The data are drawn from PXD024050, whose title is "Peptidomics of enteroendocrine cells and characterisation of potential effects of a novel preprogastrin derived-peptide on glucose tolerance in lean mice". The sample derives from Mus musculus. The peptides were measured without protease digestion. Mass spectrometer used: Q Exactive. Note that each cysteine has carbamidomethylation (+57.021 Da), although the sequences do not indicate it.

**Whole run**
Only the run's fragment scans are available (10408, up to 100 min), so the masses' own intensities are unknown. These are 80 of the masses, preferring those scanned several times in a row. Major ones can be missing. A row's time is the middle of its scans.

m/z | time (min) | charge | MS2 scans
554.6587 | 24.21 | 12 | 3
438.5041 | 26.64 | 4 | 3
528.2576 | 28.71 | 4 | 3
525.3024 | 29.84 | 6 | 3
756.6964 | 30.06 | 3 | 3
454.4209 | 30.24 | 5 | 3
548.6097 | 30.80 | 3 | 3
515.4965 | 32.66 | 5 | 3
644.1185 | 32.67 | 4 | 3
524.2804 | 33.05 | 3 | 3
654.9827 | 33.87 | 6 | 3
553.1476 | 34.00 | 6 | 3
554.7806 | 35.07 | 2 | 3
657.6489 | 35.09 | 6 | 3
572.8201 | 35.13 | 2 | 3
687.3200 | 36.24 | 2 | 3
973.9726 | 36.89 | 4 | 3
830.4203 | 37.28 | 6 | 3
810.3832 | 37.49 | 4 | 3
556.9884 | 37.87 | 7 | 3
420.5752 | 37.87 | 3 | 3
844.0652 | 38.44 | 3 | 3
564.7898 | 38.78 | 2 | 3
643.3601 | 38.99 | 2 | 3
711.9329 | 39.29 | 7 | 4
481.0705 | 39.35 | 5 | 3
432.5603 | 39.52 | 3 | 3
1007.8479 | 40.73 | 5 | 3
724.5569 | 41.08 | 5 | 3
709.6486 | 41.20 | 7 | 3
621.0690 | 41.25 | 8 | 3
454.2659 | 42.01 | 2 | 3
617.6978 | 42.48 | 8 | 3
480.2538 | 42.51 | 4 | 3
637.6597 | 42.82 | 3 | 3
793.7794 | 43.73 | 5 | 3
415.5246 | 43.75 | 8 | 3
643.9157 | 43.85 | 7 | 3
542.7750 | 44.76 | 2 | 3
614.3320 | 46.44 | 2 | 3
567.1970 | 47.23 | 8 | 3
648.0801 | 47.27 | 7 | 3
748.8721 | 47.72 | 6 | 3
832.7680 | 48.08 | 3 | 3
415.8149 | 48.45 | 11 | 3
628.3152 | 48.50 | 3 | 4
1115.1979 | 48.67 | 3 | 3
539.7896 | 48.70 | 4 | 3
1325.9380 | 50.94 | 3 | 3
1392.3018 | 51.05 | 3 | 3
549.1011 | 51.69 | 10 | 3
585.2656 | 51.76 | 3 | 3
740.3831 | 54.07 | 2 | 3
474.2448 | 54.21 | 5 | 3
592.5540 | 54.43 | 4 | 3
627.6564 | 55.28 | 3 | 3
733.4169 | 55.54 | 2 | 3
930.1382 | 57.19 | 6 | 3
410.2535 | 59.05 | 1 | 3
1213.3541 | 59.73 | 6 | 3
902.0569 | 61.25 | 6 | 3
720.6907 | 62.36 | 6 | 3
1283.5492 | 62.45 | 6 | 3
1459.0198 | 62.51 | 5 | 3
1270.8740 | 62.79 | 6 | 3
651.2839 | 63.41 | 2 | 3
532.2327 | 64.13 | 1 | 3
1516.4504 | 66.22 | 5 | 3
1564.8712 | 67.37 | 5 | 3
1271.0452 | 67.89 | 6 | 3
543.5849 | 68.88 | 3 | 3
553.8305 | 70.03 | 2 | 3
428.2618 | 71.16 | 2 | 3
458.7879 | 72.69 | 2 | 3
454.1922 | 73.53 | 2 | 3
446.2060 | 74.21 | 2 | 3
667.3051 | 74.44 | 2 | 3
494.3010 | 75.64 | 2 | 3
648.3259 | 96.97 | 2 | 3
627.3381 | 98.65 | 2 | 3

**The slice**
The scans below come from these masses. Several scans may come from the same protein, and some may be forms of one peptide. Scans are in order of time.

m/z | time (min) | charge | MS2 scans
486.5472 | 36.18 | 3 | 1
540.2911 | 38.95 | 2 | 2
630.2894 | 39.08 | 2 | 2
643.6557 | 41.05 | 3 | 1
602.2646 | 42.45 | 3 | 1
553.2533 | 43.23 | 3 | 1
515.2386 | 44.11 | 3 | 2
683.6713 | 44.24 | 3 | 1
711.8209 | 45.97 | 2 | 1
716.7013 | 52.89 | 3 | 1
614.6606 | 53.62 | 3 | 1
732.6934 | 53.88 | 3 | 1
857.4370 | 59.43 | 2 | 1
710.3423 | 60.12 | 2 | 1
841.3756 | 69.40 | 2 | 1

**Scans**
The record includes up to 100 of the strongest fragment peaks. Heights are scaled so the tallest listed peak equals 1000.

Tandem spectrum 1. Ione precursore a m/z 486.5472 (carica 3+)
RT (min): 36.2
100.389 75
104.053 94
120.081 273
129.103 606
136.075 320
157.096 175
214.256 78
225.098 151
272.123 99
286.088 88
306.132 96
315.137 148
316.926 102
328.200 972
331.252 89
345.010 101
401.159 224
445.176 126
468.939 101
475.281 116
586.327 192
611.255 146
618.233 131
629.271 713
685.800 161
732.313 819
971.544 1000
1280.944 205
Fragment annotation:
  401.159 y3+ +HNM
  732.313 y6+ +PSF
  685.800 y12++
  272.123 b3+ +SPS
  629.271 b6+ +HYG
  315.137 b6++
  618.233 y5-NH3+
  611.255 b6-H2O+
  306.132 b6-H2O++
  157.096 a2+
  225.098 int(SH)
  104.053 imm. M
  120.081 imm. F
  136.075 imm. Y
Best match: SPSHYGPPSFHNM - 90%
Protein: Clusterin (Clu, Q06890)

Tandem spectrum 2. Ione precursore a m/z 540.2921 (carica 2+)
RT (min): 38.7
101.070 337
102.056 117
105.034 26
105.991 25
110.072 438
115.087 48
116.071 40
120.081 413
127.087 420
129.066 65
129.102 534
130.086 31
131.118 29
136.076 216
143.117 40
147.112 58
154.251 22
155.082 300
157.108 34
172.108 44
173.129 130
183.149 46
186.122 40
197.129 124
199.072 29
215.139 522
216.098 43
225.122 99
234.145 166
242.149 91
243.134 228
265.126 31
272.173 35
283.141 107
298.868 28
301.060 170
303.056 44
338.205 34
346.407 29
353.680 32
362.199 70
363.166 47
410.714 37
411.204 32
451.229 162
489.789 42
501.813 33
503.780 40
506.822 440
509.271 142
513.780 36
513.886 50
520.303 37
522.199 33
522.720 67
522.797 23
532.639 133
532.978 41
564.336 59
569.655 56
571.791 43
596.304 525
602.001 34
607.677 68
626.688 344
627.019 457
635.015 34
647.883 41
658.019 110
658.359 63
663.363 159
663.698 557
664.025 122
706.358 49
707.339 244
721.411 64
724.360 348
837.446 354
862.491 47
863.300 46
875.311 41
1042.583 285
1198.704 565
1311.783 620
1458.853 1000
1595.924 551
Fragment annotation:
  147.112 y1+ +K
  234.145 y2+ +S
  362.199 y3+ +Q
  509.271 y4+ +F
  596.304 y5+ +S
  724.360 y6+ +Q
  837.446 y7+ +L
  243.134 b2+ +EL
  129.102 y1-H2O+
  130.086 y1-NH3+
  706.358 y6-H2O+
  707.339 y6-NH3+
  353.680 y6-H2O++
  410.714 y7-NH3++
  225.122 b2-H2O+
  338.205 b3-H2O+
  102.056 a1+
  215.139 a2+
  363.166 int(QSF)
  101.070 imm. Q
  120.081 imm. F
Best match: ELLQSFQSK - 99%
Protein: Clusterin (Clu, Q06890)

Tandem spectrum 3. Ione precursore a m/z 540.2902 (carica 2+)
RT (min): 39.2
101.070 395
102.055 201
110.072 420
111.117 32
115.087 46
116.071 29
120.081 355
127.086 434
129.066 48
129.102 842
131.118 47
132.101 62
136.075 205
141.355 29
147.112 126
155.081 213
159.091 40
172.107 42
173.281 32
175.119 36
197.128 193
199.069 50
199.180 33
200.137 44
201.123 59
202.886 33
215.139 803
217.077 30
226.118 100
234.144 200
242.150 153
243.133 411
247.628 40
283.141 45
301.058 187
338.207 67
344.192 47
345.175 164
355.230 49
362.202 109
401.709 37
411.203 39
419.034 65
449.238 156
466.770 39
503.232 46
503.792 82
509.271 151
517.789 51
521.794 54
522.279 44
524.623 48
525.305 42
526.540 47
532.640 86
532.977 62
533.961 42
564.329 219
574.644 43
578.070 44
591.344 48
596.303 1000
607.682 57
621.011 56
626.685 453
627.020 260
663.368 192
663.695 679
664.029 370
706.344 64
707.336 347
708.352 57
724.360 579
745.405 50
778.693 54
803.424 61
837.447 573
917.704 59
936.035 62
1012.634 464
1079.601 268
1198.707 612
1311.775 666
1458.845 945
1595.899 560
The same precursor as scan 2. The peaks in common include that scan's b2+, y1+, y2+, y3+, y4+, y5+, y6+ and y7+.
Fragment annotation:
  147.112 y1+ +K
  234.144 y2+ +S
  362.202 y3+ +Q
  509.271 y4+ +F
  596.303 y5+ +S
  724.360 y6+ +Q
  837.447 y7+ +L
  243.133 b2+ +EL
  129.102 y1-H2O+
  344.192 y3-H2O+
  345.175 y3-NH3+
  706.344 y6-H2O+
  707.336 y6-NH3+
  338.207 b3-H2O+
  102.055 a1+
  215.139 a2+
  101.070 imm. Q
  120.081 imm. F
Best match: ELLQSFQSK - 99%
Protein: Clusterin (Clu, Q06890)

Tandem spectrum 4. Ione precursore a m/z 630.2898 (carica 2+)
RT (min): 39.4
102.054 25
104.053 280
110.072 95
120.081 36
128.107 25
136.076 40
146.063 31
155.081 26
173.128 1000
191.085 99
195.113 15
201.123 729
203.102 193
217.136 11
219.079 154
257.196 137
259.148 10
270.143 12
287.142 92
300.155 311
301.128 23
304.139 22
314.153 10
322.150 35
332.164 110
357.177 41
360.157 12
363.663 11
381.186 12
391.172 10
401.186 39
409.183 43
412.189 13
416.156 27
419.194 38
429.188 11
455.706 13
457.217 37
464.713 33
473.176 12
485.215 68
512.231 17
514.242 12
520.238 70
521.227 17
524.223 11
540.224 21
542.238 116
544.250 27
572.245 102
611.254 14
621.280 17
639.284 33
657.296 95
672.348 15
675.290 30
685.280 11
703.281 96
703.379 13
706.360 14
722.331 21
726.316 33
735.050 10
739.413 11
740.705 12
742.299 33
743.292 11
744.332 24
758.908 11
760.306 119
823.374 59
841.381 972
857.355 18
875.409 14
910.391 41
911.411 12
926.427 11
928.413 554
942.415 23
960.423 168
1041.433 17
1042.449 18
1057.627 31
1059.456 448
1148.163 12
Fragment annotation:
  203.102 y2+ +PS
  300.155 y3+ +P
  357.177 y4+ +G
  520.238 y5+ +Y
  657.296 y6+ +H
  744.332 y7+ +S
  841.381 y8+ +P
  928.413 y9+ +S
  464.713 y9++
  1059.456 y10+ +M
  201.123 b2+ +SL
  332.164 b3+ +M
  419.194 b4+ +S
  960.423 b9+
  639.284 y6-H2O+
  726.316 y7-H2O+
  363.663 y7-H2O++
  823.374 y8-H2O+
  412.189 y8-H2O++
  455.706 y9-H2O++
  1041.433 y10-H2O+
  521.227 y10-H2O++
  314.153 b3-H2O+
  401.186 b4-H2O+
  722.331 b7-H2O+
  942.415 b9-H2O+
  173.128 a2+
  621.280 precursor-H2O++
  155.081 int(GP)
  191.085 int(MS-CO)
  195.113 int(PP)
  219.079 int(MS)
  301.128 int(HY)
  304.139 int(PSH-H2O)
  322.150 int(PSH)
  409.183 int(SPSH)
  485.215 int(PSHY)
  542.238 int(PSHYG)
  104.053 imm. M
  110.072 imm. H
  136.076 imm. Y
Best match: SLMSPSHYGPPS - 99%
Protein: Clusterin (Clu, Q06890)

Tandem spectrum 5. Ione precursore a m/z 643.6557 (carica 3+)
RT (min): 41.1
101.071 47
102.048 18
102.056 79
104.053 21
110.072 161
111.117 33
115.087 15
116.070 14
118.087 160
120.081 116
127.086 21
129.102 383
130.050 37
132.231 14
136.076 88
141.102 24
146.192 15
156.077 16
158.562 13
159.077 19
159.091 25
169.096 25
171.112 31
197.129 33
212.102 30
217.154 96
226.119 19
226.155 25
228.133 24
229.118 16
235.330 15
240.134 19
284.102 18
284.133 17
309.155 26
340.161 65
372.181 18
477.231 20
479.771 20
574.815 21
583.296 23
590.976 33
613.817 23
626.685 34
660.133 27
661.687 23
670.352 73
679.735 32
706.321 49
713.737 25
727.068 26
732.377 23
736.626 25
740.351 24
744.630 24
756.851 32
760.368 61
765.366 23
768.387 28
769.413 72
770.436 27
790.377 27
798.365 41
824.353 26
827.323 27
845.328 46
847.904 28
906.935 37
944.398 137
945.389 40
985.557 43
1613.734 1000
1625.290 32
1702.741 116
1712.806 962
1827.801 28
Fragment annotation:
  118.087 y1+ +V
  217.154 y2+ +V
  985.557 y9+
  340.161 b3+ +TTH
  845.328 b8+
  944.398 b9+ +V
  1613.734 b15+
  1712.806 b16+ +V
  827.323 b8-H2O+
  798.365 b15-H2O++
  847.904 b16-H2O++
  197.129 int(VP)
  229.118 int(EV)
  670.352 int(PSRVTE)
  102.056 imm. E
  110.072 imm. H
Best match: TTHSSDSEVPSRVTEVVV - 90%
Protein: Clusterin (Clu, Q06890)

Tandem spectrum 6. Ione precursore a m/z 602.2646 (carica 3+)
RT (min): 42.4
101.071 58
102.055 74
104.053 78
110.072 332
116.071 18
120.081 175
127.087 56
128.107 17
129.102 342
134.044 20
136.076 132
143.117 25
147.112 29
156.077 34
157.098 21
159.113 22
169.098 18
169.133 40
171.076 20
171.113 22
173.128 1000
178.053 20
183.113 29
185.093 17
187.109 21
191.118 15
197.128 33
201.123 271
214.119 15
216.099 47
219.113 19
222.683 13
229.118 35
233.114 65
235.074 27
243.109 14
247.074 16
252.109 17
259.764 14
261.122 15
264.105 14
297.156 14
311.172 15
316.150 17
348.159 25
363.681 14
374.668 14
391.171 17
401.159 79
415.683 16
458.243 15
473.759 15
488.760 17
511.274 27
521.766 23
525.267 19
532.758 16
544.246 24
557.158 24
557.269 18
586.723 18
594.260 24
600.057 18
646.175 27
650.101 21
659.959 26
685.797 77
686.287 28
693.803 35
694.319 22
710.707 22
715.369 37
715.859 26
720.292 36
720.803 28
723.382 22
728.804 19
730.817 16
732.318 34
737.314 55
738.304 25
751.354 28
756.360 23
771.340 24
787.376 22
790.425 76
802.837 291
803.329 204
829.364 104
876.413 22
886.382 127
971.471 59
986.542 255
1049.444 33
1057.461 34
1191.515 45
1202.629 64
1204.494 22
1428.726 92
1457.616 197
Against scan 1, the neutral mass is about 347.15 Da heavier. Shared peaks include that scan's y3+, y6+ and y12++.
Fragment annotation:
  264.105 y2+ +NM
  401.159 y3+ +H
  732.318 y6+ +PSF
  829.364 y7+ +P
  886.382 y8+ +G
  1049.444 y9+ +Y
  685.797 y12++ +PSH
  1457.616 y13+ +S
  802.837 y14++ +M[+15.9949]
  201.123 b2+ +SL
  348.159 b3+ +M[+15.9949]
  771.340 b14++
  247.074 y2-NH3+
  720.803 y13-NH3++
  183.113 b2-H2O+
  693.803 b13-H2O++
  173.128 a2+
  157.098 int(SP-CO)
  185.093 int(SP)
  235.074 int(M[+15.9949]S)
  252.109 int(HN)
  104.053 imm. M
  110.072 imm. H
  120.081 imm. F
  136.076 imm. Y
Best match: SLM[+15.9949]SPSHYGPPSFHNM - 95%
Protein: Clusterin (Clu, Q06890)

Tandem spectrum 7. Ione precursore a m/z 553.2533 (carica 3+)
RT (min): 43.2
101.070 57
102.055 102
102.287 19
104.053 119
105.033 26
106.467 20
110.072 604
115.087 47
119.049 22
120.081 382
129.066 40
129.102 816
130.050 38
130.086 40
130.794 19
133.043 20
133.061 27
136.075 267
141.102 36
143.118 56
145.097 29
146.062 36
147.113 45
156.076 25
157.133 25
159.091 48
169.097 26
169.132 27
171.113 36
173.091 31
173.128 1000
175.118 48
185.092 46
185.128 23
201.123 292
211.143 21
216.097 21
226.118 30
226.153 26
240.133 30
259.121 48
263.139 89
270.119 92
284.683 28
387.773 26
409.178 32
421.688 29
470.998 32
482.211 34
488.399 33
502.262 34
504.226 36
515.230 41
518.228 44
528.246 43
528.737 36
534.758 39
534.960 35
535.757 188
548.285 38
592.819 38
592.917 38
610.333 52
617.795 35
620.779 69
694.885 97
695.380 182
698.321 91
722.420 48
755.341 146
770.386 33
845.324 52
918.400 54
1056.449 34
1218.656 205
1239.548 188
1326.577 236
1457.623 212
Compared with scan 4, this peptide measures about 398.17 Da heavier. Shared peaks include that scan's b2+. Shifted by that mass: scan 4's y3+ to 698.321 (y6+ here), y4+ to 755.341 (y7+ here), y5+ to 918.400 (y8+ here), y8+ to 1239.548 (y11+ here), y9+ to 1326.577 (y12+ here).
Fragment annotation:
  133.061 y1+ +N
  270.119 y2+ +H
  504.226 y4+ +SF
  698.321 y6+ +PP
  755.341 y7+ +G
  918.400 y8+ +Y
  528.246 y9++ +H
  1239.548 y11+ +PS
  1326.577 y12+ +S
  1457.623 y13+ +M
  201.123 b2+ +SL
  173.128 a2+
  185.092 int(SP)
  104.053 imm. M
  110.072 imm. H
  120.081 imm. F
  136.075 imm. Y
Best match: SLMSPSHYGPPSFHN - 99%
Protein: Clusterin (Clu, Q06890)

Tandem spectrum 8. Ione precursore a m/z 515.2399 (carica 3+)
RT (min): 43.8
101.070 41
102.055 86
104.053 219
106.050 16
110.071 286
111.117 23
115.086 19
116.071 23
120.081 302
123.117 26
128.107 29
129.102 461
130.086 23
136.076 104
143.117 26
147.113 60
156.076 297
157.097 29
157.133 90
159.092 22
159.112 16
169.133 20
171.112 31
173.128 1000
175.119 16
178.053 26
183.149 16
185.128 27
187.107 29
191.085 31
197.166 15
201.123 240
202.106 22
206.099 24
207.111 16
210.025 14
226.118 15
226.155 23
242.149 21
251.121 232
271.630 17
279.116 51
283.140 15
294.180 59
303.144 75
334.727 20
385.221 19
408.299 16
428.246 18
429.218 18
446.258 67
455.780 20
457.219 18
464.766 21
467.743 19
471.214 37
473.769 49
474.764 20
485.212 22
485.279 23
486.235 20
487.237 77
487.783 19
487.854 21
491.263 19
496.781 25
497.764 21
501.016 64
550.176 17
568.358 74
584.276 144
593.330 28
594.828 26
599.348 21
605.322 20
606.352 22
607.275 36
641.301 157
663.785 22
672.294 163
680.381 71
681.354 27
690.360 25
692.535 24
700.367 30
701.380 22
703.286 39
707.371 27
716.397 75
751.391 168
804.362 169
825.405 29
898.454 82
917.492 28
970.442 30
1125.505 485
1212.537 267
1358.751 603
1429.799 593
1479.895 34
Compared with scan 7, the neutral mass is about 114.04 Da lighter. The peaks in common include that scan's b2+. Moved by the same mass, divided by the ion's charge: scan 7's y2+ to 156.076 (y1+ here), y6+ to 584.276 (y5+ here), y7+ to 641.301 (y6+ here), y8+ to 804.362 (y7+ here), y9++ to 471.214 (y8++ here).
Fragment annotation:
  156.076 y1+ +H
  303.144 y2+ +F
  584.276 y5+ +PPS
  641.301 y6+ +G
  804.362 y7+ +Y
  471.214 y8++ +H
  1125.505 y10+ +PS
  1212.537 y11+ +S
  672.294 y12++ +M
  201.123 b2+ +SL
  173.128 a2+
  429.218 int(LMSP)
  485.212 int(PSHY)
  104.053 imm. M
  110.071 imm. H
  120.081 imm. F
  136.076 imm. Y
Best match: SLMSPSHYGPPSFH - 99%
Protein: Clusterin (Clu, Q06890)

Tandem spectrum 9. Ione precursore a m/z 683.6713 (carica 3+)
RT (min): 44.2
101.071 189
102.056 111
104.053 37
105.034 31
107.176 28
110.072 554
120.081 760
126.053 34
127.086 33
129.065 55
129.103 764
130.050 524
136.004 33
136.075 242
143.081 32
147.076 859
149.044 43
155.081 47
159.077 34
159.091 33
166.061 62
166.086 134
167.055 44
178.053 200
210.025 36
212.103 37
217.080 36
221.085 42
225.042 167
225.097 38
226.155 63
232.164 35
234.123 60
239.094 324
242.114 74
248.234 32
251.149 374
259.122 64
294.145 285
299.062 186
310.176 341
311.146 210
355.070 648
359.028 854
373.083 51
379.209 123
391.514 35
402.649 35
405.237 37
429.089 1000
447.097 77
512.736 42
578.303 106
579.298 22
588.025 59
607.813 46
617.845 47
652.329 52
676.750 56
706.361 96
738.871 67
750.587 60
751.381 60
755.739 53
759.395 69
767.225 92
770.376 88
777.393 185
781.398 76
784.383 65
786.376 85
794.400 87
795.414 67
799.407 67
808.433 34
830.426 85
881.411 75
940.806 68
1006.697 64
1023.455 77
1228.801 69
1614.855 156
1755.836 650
Fragment annotation:
  147.076 y1+ +Q
  294.145 y2+ +F
  799.407 y7+
  251.149 b2+ +IH
  379.209 b3+ +Q
  578.303 b5+ +AQ
  706.361 b6+ +Q
  777.393 b7+ +A
  1023.455 b9+ +MD
  1755.836 b16+
  129.065 y1-H2O+
  130.050 y1-NH3+
  781.398 y7-H2O+
  759.395 b7-H2O+
  101.071 imm. Q
  104.053 imm. M
  110.072 imm. H
  120.081 imm. F
Best match: IHQAQQAMDVQLHSPAFQ - 99%
Protein: Clusterin (Clu, Q06890)

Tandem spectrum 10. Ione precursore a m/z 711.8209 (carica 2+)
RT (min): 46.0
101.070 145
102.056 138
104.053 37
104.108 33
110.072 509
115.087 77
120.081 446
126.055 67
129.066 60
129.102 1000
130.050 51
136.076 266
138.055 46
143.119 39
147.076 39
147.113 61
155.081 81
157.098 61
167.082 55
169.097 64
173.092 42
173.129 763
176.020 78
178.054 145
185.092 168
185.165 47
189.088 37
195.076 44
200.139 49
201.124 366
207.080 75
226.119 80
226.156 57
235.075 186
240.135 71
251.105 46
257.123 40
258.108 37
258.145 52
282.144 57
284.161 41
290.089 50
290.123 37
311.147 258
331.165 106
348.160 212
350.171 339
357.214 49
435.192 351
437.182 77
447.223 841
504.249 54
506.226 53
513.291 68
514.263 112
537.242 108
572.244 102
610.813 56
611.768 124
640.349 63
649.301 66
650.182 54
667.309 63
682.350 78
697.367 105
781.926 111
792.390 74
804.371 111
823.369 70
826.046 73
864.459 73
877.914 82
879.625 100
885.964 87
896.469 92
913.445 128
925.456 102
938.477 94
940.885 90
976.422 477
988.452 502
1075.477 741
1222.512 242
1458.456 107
Compared with scan 6, this peptide measures about 382.14 Da lighter. The peaks in common include scan 6's b2+ and b3+. Shifted by that mass: scan 6's y6+ to 350.171 (y3+ here), y7+ to 447.223 (y4+ here), y8+ to 504.249 (y5+ here), y9+ to 667.309 (y6+ here), y13+ to 1075.477 (y10+ here).
Fragment annotation:
  350.171 y3+ +PSF
  447.223 y4+ +P
  504.249 y5+ +G
  667.309 y6+ +Y
  804.371 y7+ +H
  988.452 y9+ +PS
  1075.477 y10+ +S
  1222.512 y11+ +M[+15.9949]
  611.768 y11++
  201.124 b2+ +SL
  348.160 b3+ +M[+15.9949]
  435.192 b4+ +S
  976.422 b9+
  537.242 b10++ +P
  649.301 y6-H2O+
  284.161 b3-CH4SO+
  173.129 a2+
  155.081 int(GP)
  157.098 int(SP-CO)
  167.082 int(SP-H2O)
  185.092 int(SP)
  207.080 int(M[+15.9949]S-CO)
  235.075 int(M[+15.9949]S)
  282.144 int(PPS)
  104.053 imm. M
  110.072 imm. H
  120.081 imm. F
  136.076 imm. Y
Best match: SLM[+15.9949]SPSHYGPPSF - 99%
Protein: Clusterin (Clu, Q06890)

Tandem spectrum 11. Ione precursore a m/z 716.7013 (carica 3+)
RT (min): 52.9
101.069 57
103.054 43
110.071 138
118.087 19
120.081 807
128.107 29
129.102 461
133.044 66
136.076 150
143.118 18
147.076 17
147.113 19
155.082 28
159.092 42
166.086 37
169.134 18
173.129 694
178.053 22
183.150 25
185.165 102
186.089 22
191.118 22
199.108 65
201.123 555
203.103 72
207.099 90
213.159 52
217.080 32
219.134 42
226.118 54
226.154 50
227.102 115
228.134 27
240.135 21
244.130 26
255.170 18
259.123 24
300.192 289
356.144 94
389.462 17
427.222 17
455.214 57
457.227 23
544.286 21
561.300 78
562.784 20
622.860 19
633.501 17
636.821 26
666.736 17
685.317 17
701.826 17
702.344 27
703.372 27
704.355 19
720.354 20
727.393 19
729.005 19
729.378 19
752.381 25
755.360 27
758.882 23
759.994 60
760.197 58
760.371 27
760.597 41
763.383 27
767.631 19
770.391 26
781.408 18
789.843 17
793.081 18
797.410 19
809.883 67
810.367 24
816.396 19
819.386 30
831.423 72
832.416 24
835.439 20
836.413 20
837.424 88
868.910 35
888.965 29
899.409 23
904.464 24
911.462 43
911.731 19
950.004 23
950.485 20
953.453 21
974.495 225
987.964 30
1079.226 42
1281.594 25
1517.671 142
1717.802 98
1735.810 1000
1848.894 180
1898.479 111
Fragment annotation:
  118.087 y1+ +V
  219.134 y2+ +T
  837.424 y7+
  1281.594 y11+
  755.360 y13++ +EV
  1735.810 y15+ +PE
  1848.894 y16+ +L
  974.495 y17++ +V
  201.123 b2+ +TV
  300.192 b3+ +V
  1717.802 y15-H2O+
  173.129 a2+
  185.165 int(VL-CO)
  199.108 int(PE-CO)
  213.159 int(VL)
  217.080 int(DT)
  226.154 int(PK)
  227.102 int(PE)
  244.130 int(KD)
  356.144 int(PEE)
  455.214 int(PEEV)
  120.081 imm. F
Best match: TVVLPEEVSKDNPKFMDTV - 90%
Protein: Clusterin (Clu, Q06890)

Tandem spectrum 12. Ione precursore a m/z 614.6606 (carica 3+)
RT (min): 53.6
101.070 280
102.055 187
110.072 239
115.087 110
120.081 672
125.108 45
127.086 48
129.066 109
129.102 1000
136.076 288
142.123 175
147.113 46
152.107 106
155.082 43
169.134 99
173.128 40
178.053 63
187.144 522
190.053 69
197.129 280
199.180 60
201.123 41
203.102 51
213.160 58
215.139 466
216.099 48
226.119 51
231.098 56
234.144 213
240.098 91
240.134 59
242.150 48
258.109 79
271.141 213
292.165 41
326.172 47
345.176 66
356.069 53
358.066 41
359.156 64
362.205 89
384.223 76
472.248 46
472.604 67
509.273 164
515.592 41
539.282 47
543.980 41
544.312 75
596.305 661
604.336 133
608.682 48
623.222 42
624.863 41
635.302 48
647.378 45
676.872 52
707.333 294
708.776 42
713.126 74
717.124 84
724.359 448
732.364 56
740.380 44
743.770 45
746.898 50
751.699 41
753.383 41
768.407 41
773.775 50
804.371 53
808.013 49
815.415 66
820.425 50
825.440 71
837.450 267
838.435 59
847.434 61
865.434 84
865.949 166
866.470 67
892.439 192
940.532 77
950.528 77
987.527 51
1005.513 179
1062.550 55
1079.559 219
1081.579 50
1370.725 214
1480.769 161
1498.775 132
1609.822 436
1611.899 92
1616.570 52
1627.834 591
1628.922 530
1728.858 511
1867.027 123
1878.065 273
Compared with scan 2, this peptide measures about 762.39 Da heavier. The peaks in common include scan 2's y1+, y2+, y3+, y4+, y5+, y6+ and y7+. Moved by the same mass: that scan's b2+ to 1005.513 (b8+ here).
Fragment annotation:
  147.113 y1+ +K
  234.144 y2+ +S
  362.205 y3+ +Q
  509.273 y4+ +F
  596.305 y5+ +S
  724.359 y6+ +Q
  837.450 y7+ +L
  950.528 y8+ +L
  1079.559 y9+ +E
  604.336 y10++ +K
  1370.725 y11+ +Y
  1498.775 y12+ +Q
  1627.834 y13+ +E
  1728.858 y14+ +T
  215.139 b2+ +LT
  472.248 b4+ +EQ
  635.302 b5+ +Y
  892.439 b7+ +KE
  1005.513 b8+ +L
  1480.769 b12+
  129.102 y1-H2O+
  345.176 y3-NH3+
  707.333 y6-NH3+
  820.425 y7-NH3+
  1062.550 y9-NH3+
  676.872 y11-H2O++
  1609.822 y13-H2O+
  197.129 b2-H2O+
  326.172 b3-H2O+
  987.527 b8-H2O+
  732.364 b12-NH3++
  187.144 a2+
  203.102 int(TE-CO)
  216.099 int(QS)
  231.098 int(TE)
  240.098 int(EQ-H2O)
  242.150 int(LQ)
  258.109 int(EQ)
  292.165 int(YK)
  359.156 int(TEQ)
  101.070 imm. Q
  102.055 imm. E
  120.081 imm. F
  136.076 imm. Y
Best match: LTEQYKELLQSFQSK - 99%
Protein: Clusterin (Clu, Q06890)

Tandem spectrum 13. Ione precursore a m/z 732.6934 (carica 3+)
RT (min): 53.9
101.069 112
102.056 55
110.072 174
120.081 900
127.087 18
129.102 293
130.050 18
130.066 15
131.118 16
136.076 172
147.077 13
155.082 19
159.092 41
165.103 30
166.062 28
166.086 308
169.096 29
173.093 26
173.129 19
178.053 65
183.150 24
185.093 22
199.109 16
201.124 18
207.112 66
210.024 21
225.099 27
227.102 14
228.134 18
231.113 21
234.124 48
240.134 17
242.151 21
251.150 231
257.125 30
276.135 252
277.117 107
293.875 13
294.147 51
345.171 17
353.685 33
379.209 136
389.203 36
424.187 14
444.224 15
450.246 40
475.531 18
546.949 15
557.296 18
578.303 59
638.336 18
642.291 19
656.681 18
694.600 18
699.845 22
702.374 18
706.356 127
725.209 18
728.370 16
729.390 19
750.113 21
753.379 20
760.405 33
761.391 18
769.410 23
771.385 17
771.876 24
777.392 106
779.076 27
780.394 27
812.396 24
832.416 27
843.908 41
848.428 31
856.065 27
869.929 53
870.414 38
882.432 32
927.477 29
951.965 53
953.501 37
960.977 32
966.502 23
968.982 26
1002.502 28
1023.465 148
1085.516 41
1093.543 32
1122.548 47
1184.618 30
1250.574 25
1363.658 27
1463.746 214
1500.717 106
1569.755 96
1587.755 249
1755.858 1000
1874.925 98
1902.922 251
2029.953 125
Against scan 9, this peptide measures about 147.07 Da heavier. Recurring here: scan 9's b2+, b3+, b5+, b6+, b7+, b9+ and b16+. Moved by the same mass: that scan's y1+ to 294.147 (y2+ here).
Fragment annotation:
  166.086 y1+ +F
  294.147 y2+ +Q
  251.150 b2+ +IH
  379.209 b3+ +Q
  450.246 b4+ +A
  578.303 b5+ +Q
  706.356 b6+ +Q
  353.685 b6++
  777.392 b7+ +A
  389.203 b7++
  1023.465 b9+ +MD
  1122.548 b10+ +V
  1250.574 b11+ +Q
  1363.658 b12+ +L
  1500.717 b13+ +H
  1587.755 b14+ +S
  1755.858 b16+ +PA
  1902.922 b17+ +F
  951.965 b17++
  276.135 y2-H2O+
  277.117 y2-NH3+
  424.187 y3-NH3+
  345.171 b6-NH3++
  1569.755 b14-H2O+
  869.929 b16-NH3++
  1874.925 a17+
  169.096 int(PA)
  185.093 int(SP)
  225.099 int(HS)
  228.134 int(VQ)
  242.151 int(QL)
  257.125 int(QQ)
  444.224 int(PAFQ)
  110.072 imm. H
  120.081 imm. F
Best match: IHQAQQAMDVQLHSPAFQF - 99%
Protein: Clusterin (Clu, Q06890)

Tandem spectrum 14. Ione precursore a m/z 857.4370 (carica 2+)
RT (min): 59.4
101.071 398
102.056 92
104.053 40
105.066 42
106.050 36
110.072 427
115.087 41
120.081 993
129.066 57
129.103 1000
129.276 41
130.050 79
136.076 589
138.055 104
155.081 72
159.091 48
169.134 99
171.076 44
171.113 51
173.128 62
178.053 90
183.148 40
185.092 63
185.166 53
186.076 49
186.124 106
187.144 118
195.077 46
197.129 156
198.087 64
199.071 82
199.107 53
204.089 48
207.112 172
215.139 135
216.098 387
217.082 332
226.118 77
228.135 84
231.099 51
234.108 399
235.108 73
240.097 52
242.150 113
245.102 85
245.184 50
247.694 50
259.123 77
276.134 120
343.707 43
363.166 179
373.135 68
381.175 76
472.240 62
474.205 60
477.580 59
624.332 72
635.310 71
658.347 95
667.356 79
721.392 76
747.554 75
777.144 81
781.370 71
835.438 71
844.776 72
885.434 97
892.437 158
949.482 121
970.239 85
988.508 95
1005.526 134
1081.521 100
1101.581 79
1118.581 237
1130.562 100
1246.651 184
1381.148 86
Compared with scan 12, this peptide measures about 128.10 Da lighter. Recurring here: scan 12's b2+, b4+, b5+, b7+ and b8+. Shifted by that mass: scan 12's y3+ to 234.108 (y2+ here), y4+ to 381.175 (y3+ here).
Fragment annotation:
  106.050 y1+ +S
  234.108 y2+ +Q
  381.175 y3+ +F
  215.139 b2+ +LT
  472.240 b4+ +EQ
  635.310 b5+ +Y
  892.437 b7+ +KE
  1005.526 b8+ +L
  1246.651 b10+ +LQ
  667.356 b11++ +S
  216.098 y2-H2O+
  217.082 y2-NH3+
  363.166 y3-H2O+
  197.129 b2-H2O+
  988.508 b8-NH3+
  1101.581 b9-NH3+
  658.347 b11-H2O++
  187.144 a2+
  207.112 int(SF-CO)
  231.099 int(TE)
  235.108 int(SF)
  242.150 int(LQ)
  276.134 int(FQ)
  101.071 imm. Q
  102.056 imm. E
  120.081 imm. F
  136.076 imm. Y
Best match: LTEQYKELLQSFQS - 99%
Protein: Clusterin (Clu, Q06890)

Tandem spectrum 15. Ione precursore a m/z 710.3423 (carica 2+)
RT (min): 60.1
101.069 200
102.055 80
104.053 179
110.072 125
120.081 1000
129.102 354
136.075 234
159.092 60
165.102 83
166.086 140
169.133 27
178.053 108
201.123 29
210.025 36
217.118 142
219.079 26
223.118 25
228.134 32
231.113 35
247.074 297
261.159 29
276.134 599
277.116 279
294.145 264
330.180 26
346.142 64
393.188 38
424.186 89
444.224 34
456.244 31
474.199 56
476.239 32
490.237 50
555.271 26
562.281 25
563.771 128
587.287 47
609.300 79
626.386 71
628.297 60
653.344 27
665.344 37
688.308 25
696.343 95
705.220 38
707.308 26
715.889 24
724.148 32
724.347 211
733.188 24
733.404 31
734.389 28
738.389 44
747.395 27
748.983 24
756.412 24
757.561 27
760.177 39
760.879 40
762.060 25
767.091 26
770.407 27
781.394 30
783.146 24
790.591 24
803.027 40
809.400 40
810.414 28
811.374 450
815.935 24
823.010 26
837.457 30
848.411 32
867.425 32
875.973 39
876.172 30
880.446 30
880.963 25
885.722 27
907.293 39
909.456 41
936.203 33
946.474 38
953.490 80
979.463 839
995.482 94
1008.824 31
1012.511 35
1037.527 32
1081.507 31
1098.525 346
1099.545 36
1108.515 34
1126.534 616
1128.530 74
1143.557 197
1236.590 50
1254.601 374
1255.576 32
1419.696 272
Against scan 13, this peptide measures about 776.39 Da lighter. The peaks in common include that scan's y1+ and y2+. Moved by the same mass, divided by the ion's charge: that scan's b9+ to 247.074 (b2+ here), b14+ to 811.374 (b7+ here), b16+ to 979.463 (b9+ here), b17+ to 1126.534 (b10+ here), b17++ to 563.771 (b10++ here).
Fragment annotation:
  166.086 y1+ +F
  294.145 y2+ +Q
  609.300 y5+ +PAF
  696.343 y6+ +S
  946.474 y8+ +LH
  247.074 b2+ +MD
  346.142 b3+ +V
  474.199 b4+ +Q
  587.287 b5+ +L
  724.347 b6+ +H
  811.374 b7+ +S
  979.463 b9+ +PA
  490.237 b9++
  1126.534 b10+ +F
  563.771 b10++
  1254.601 b11+ +Q
  276.134 y2-H2O+
  277.116 y2-NH3+
  424.186 y3-NH3+
  707.308 b6-NH3+
  1108.515 b10-H2O+
  1236.590 b11-H2O+
  219.079 a2+
  228.134 int(VQ)
  393.188 int(HSPA)
  444.224 int(PAFQ)
  456.244 int(DVQL)
  101.069 imm. Q
  104.053 imm. M
  110.072 imm. H
  120.081 imm. F
Best match: MDVQLHSPAFQF - 99%
Protein: Clusterin (Clu, Q06890)

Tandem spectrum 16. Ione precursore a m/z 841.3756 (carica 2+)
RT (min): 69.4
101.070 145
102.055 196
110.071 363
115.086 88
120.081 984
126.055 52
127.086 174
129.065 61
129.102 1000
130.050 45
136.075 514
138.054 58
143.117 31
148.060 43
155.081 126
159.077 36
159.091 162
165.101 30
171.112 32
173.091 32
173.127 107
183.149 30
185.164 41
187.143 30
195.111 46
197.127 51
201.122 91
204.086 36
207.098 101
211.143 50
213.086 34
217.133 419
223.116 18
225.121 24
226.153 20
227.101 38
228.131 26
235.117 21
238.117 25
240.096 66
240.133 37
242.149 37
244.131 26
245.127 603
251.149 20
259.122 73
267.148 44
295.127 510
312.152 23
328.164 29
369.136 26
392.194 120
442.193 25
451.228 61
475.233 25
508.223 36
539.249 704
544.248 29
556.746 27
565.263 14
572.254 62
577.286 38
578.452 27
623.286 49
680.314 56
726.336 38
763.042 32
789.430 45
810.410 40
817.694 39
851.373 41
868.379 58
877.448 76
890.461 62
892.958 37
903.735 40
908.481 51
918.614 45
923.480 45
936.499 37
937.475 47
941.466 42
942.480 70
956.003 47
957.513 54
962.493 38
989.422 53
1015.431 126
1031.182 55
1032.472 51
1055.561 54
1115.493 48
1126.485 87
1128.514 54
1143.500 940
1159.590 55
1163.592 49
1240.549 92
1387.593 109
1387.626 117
Fragment annotation:
  148.060 y1+ +E
  295.127 y2+ +F
  442.193 y3+ +F
  539.249 y4+ +P
  155.081 b2+ +GP
  623.286 b6+
  868.379 b8+ +NM
  1015.431 b9+ +F
  508.223 b9++
  1143.500 b10+ +Q
  572.254 b10++
  1240.549 b11+ +P
  1387.626 b12+ +F
  130.050 y1-H2O+
  1126.485 b10-NH3+
  127.086 a2+
  195.111 int(PP)
  217.133 int(PF-CO)
  245.127 int(PF)
  392.194 int(PFF)
  680.314 int(PPSFHN)
  101.070 imm. Q
  102.055 imm. E
  110.071 imm. H
  120.081 imm. F
Best match: GPPSFHNMFQPFFE - 99%
Protein: Clusterin (Clu, Q06890)

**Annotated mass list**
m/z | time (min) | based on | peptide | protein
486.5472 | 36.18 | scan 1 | SPSHYGPPSFHNM | Clu
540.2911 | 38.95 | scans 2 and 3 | ELLQSFQSK | Clu
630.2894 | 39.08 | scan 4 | SLMSPSHYGPPS | Clu
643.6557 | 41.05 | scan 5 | TTHSSDSEVPSRVTEVVV | Clu
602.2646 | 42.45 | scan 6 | SLM[+15.9949]SPSHYGPPSFHNM | Clu
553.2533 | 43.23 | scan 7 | SLMSPSHYGPPSFHN | Clu
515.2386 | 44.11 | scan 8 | SLMSPSHYGPPSFH | Clu
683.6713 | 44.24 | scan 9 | IHQAQQAMDVQLHSPAFQ | Clu
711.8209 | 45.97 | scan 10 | SLM[+15.9949]SPSHYGPPSF | Clu
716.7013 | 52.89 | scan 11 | TVVLPEEVSKDNPKFMDTV | Clu
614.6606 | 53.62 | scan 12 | LTEQYKELLQSFQSK | Clu
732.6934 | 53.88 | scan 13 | IHQAQQAMDVQLHSPAFQF | Clu
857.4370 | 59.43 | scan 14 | LTEQYKELLQSFQS | Clu
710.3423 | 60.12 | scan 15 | MDVQLHSPAFQF | Clu
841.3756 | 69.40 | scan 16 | GPPSFHNMFQPFFE | Clu

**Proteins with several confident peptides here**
- Scans 1, 2, 3, 4, 5, 6, 7, 8, 9, 10, 11, 12, 13, 14, 15 and 16: 15 peptides of Clusterin (Clu, Q06890). These scans cover residues 227-248, 250-268, 336-350, 389-406 and 415-433 of its 448 residues.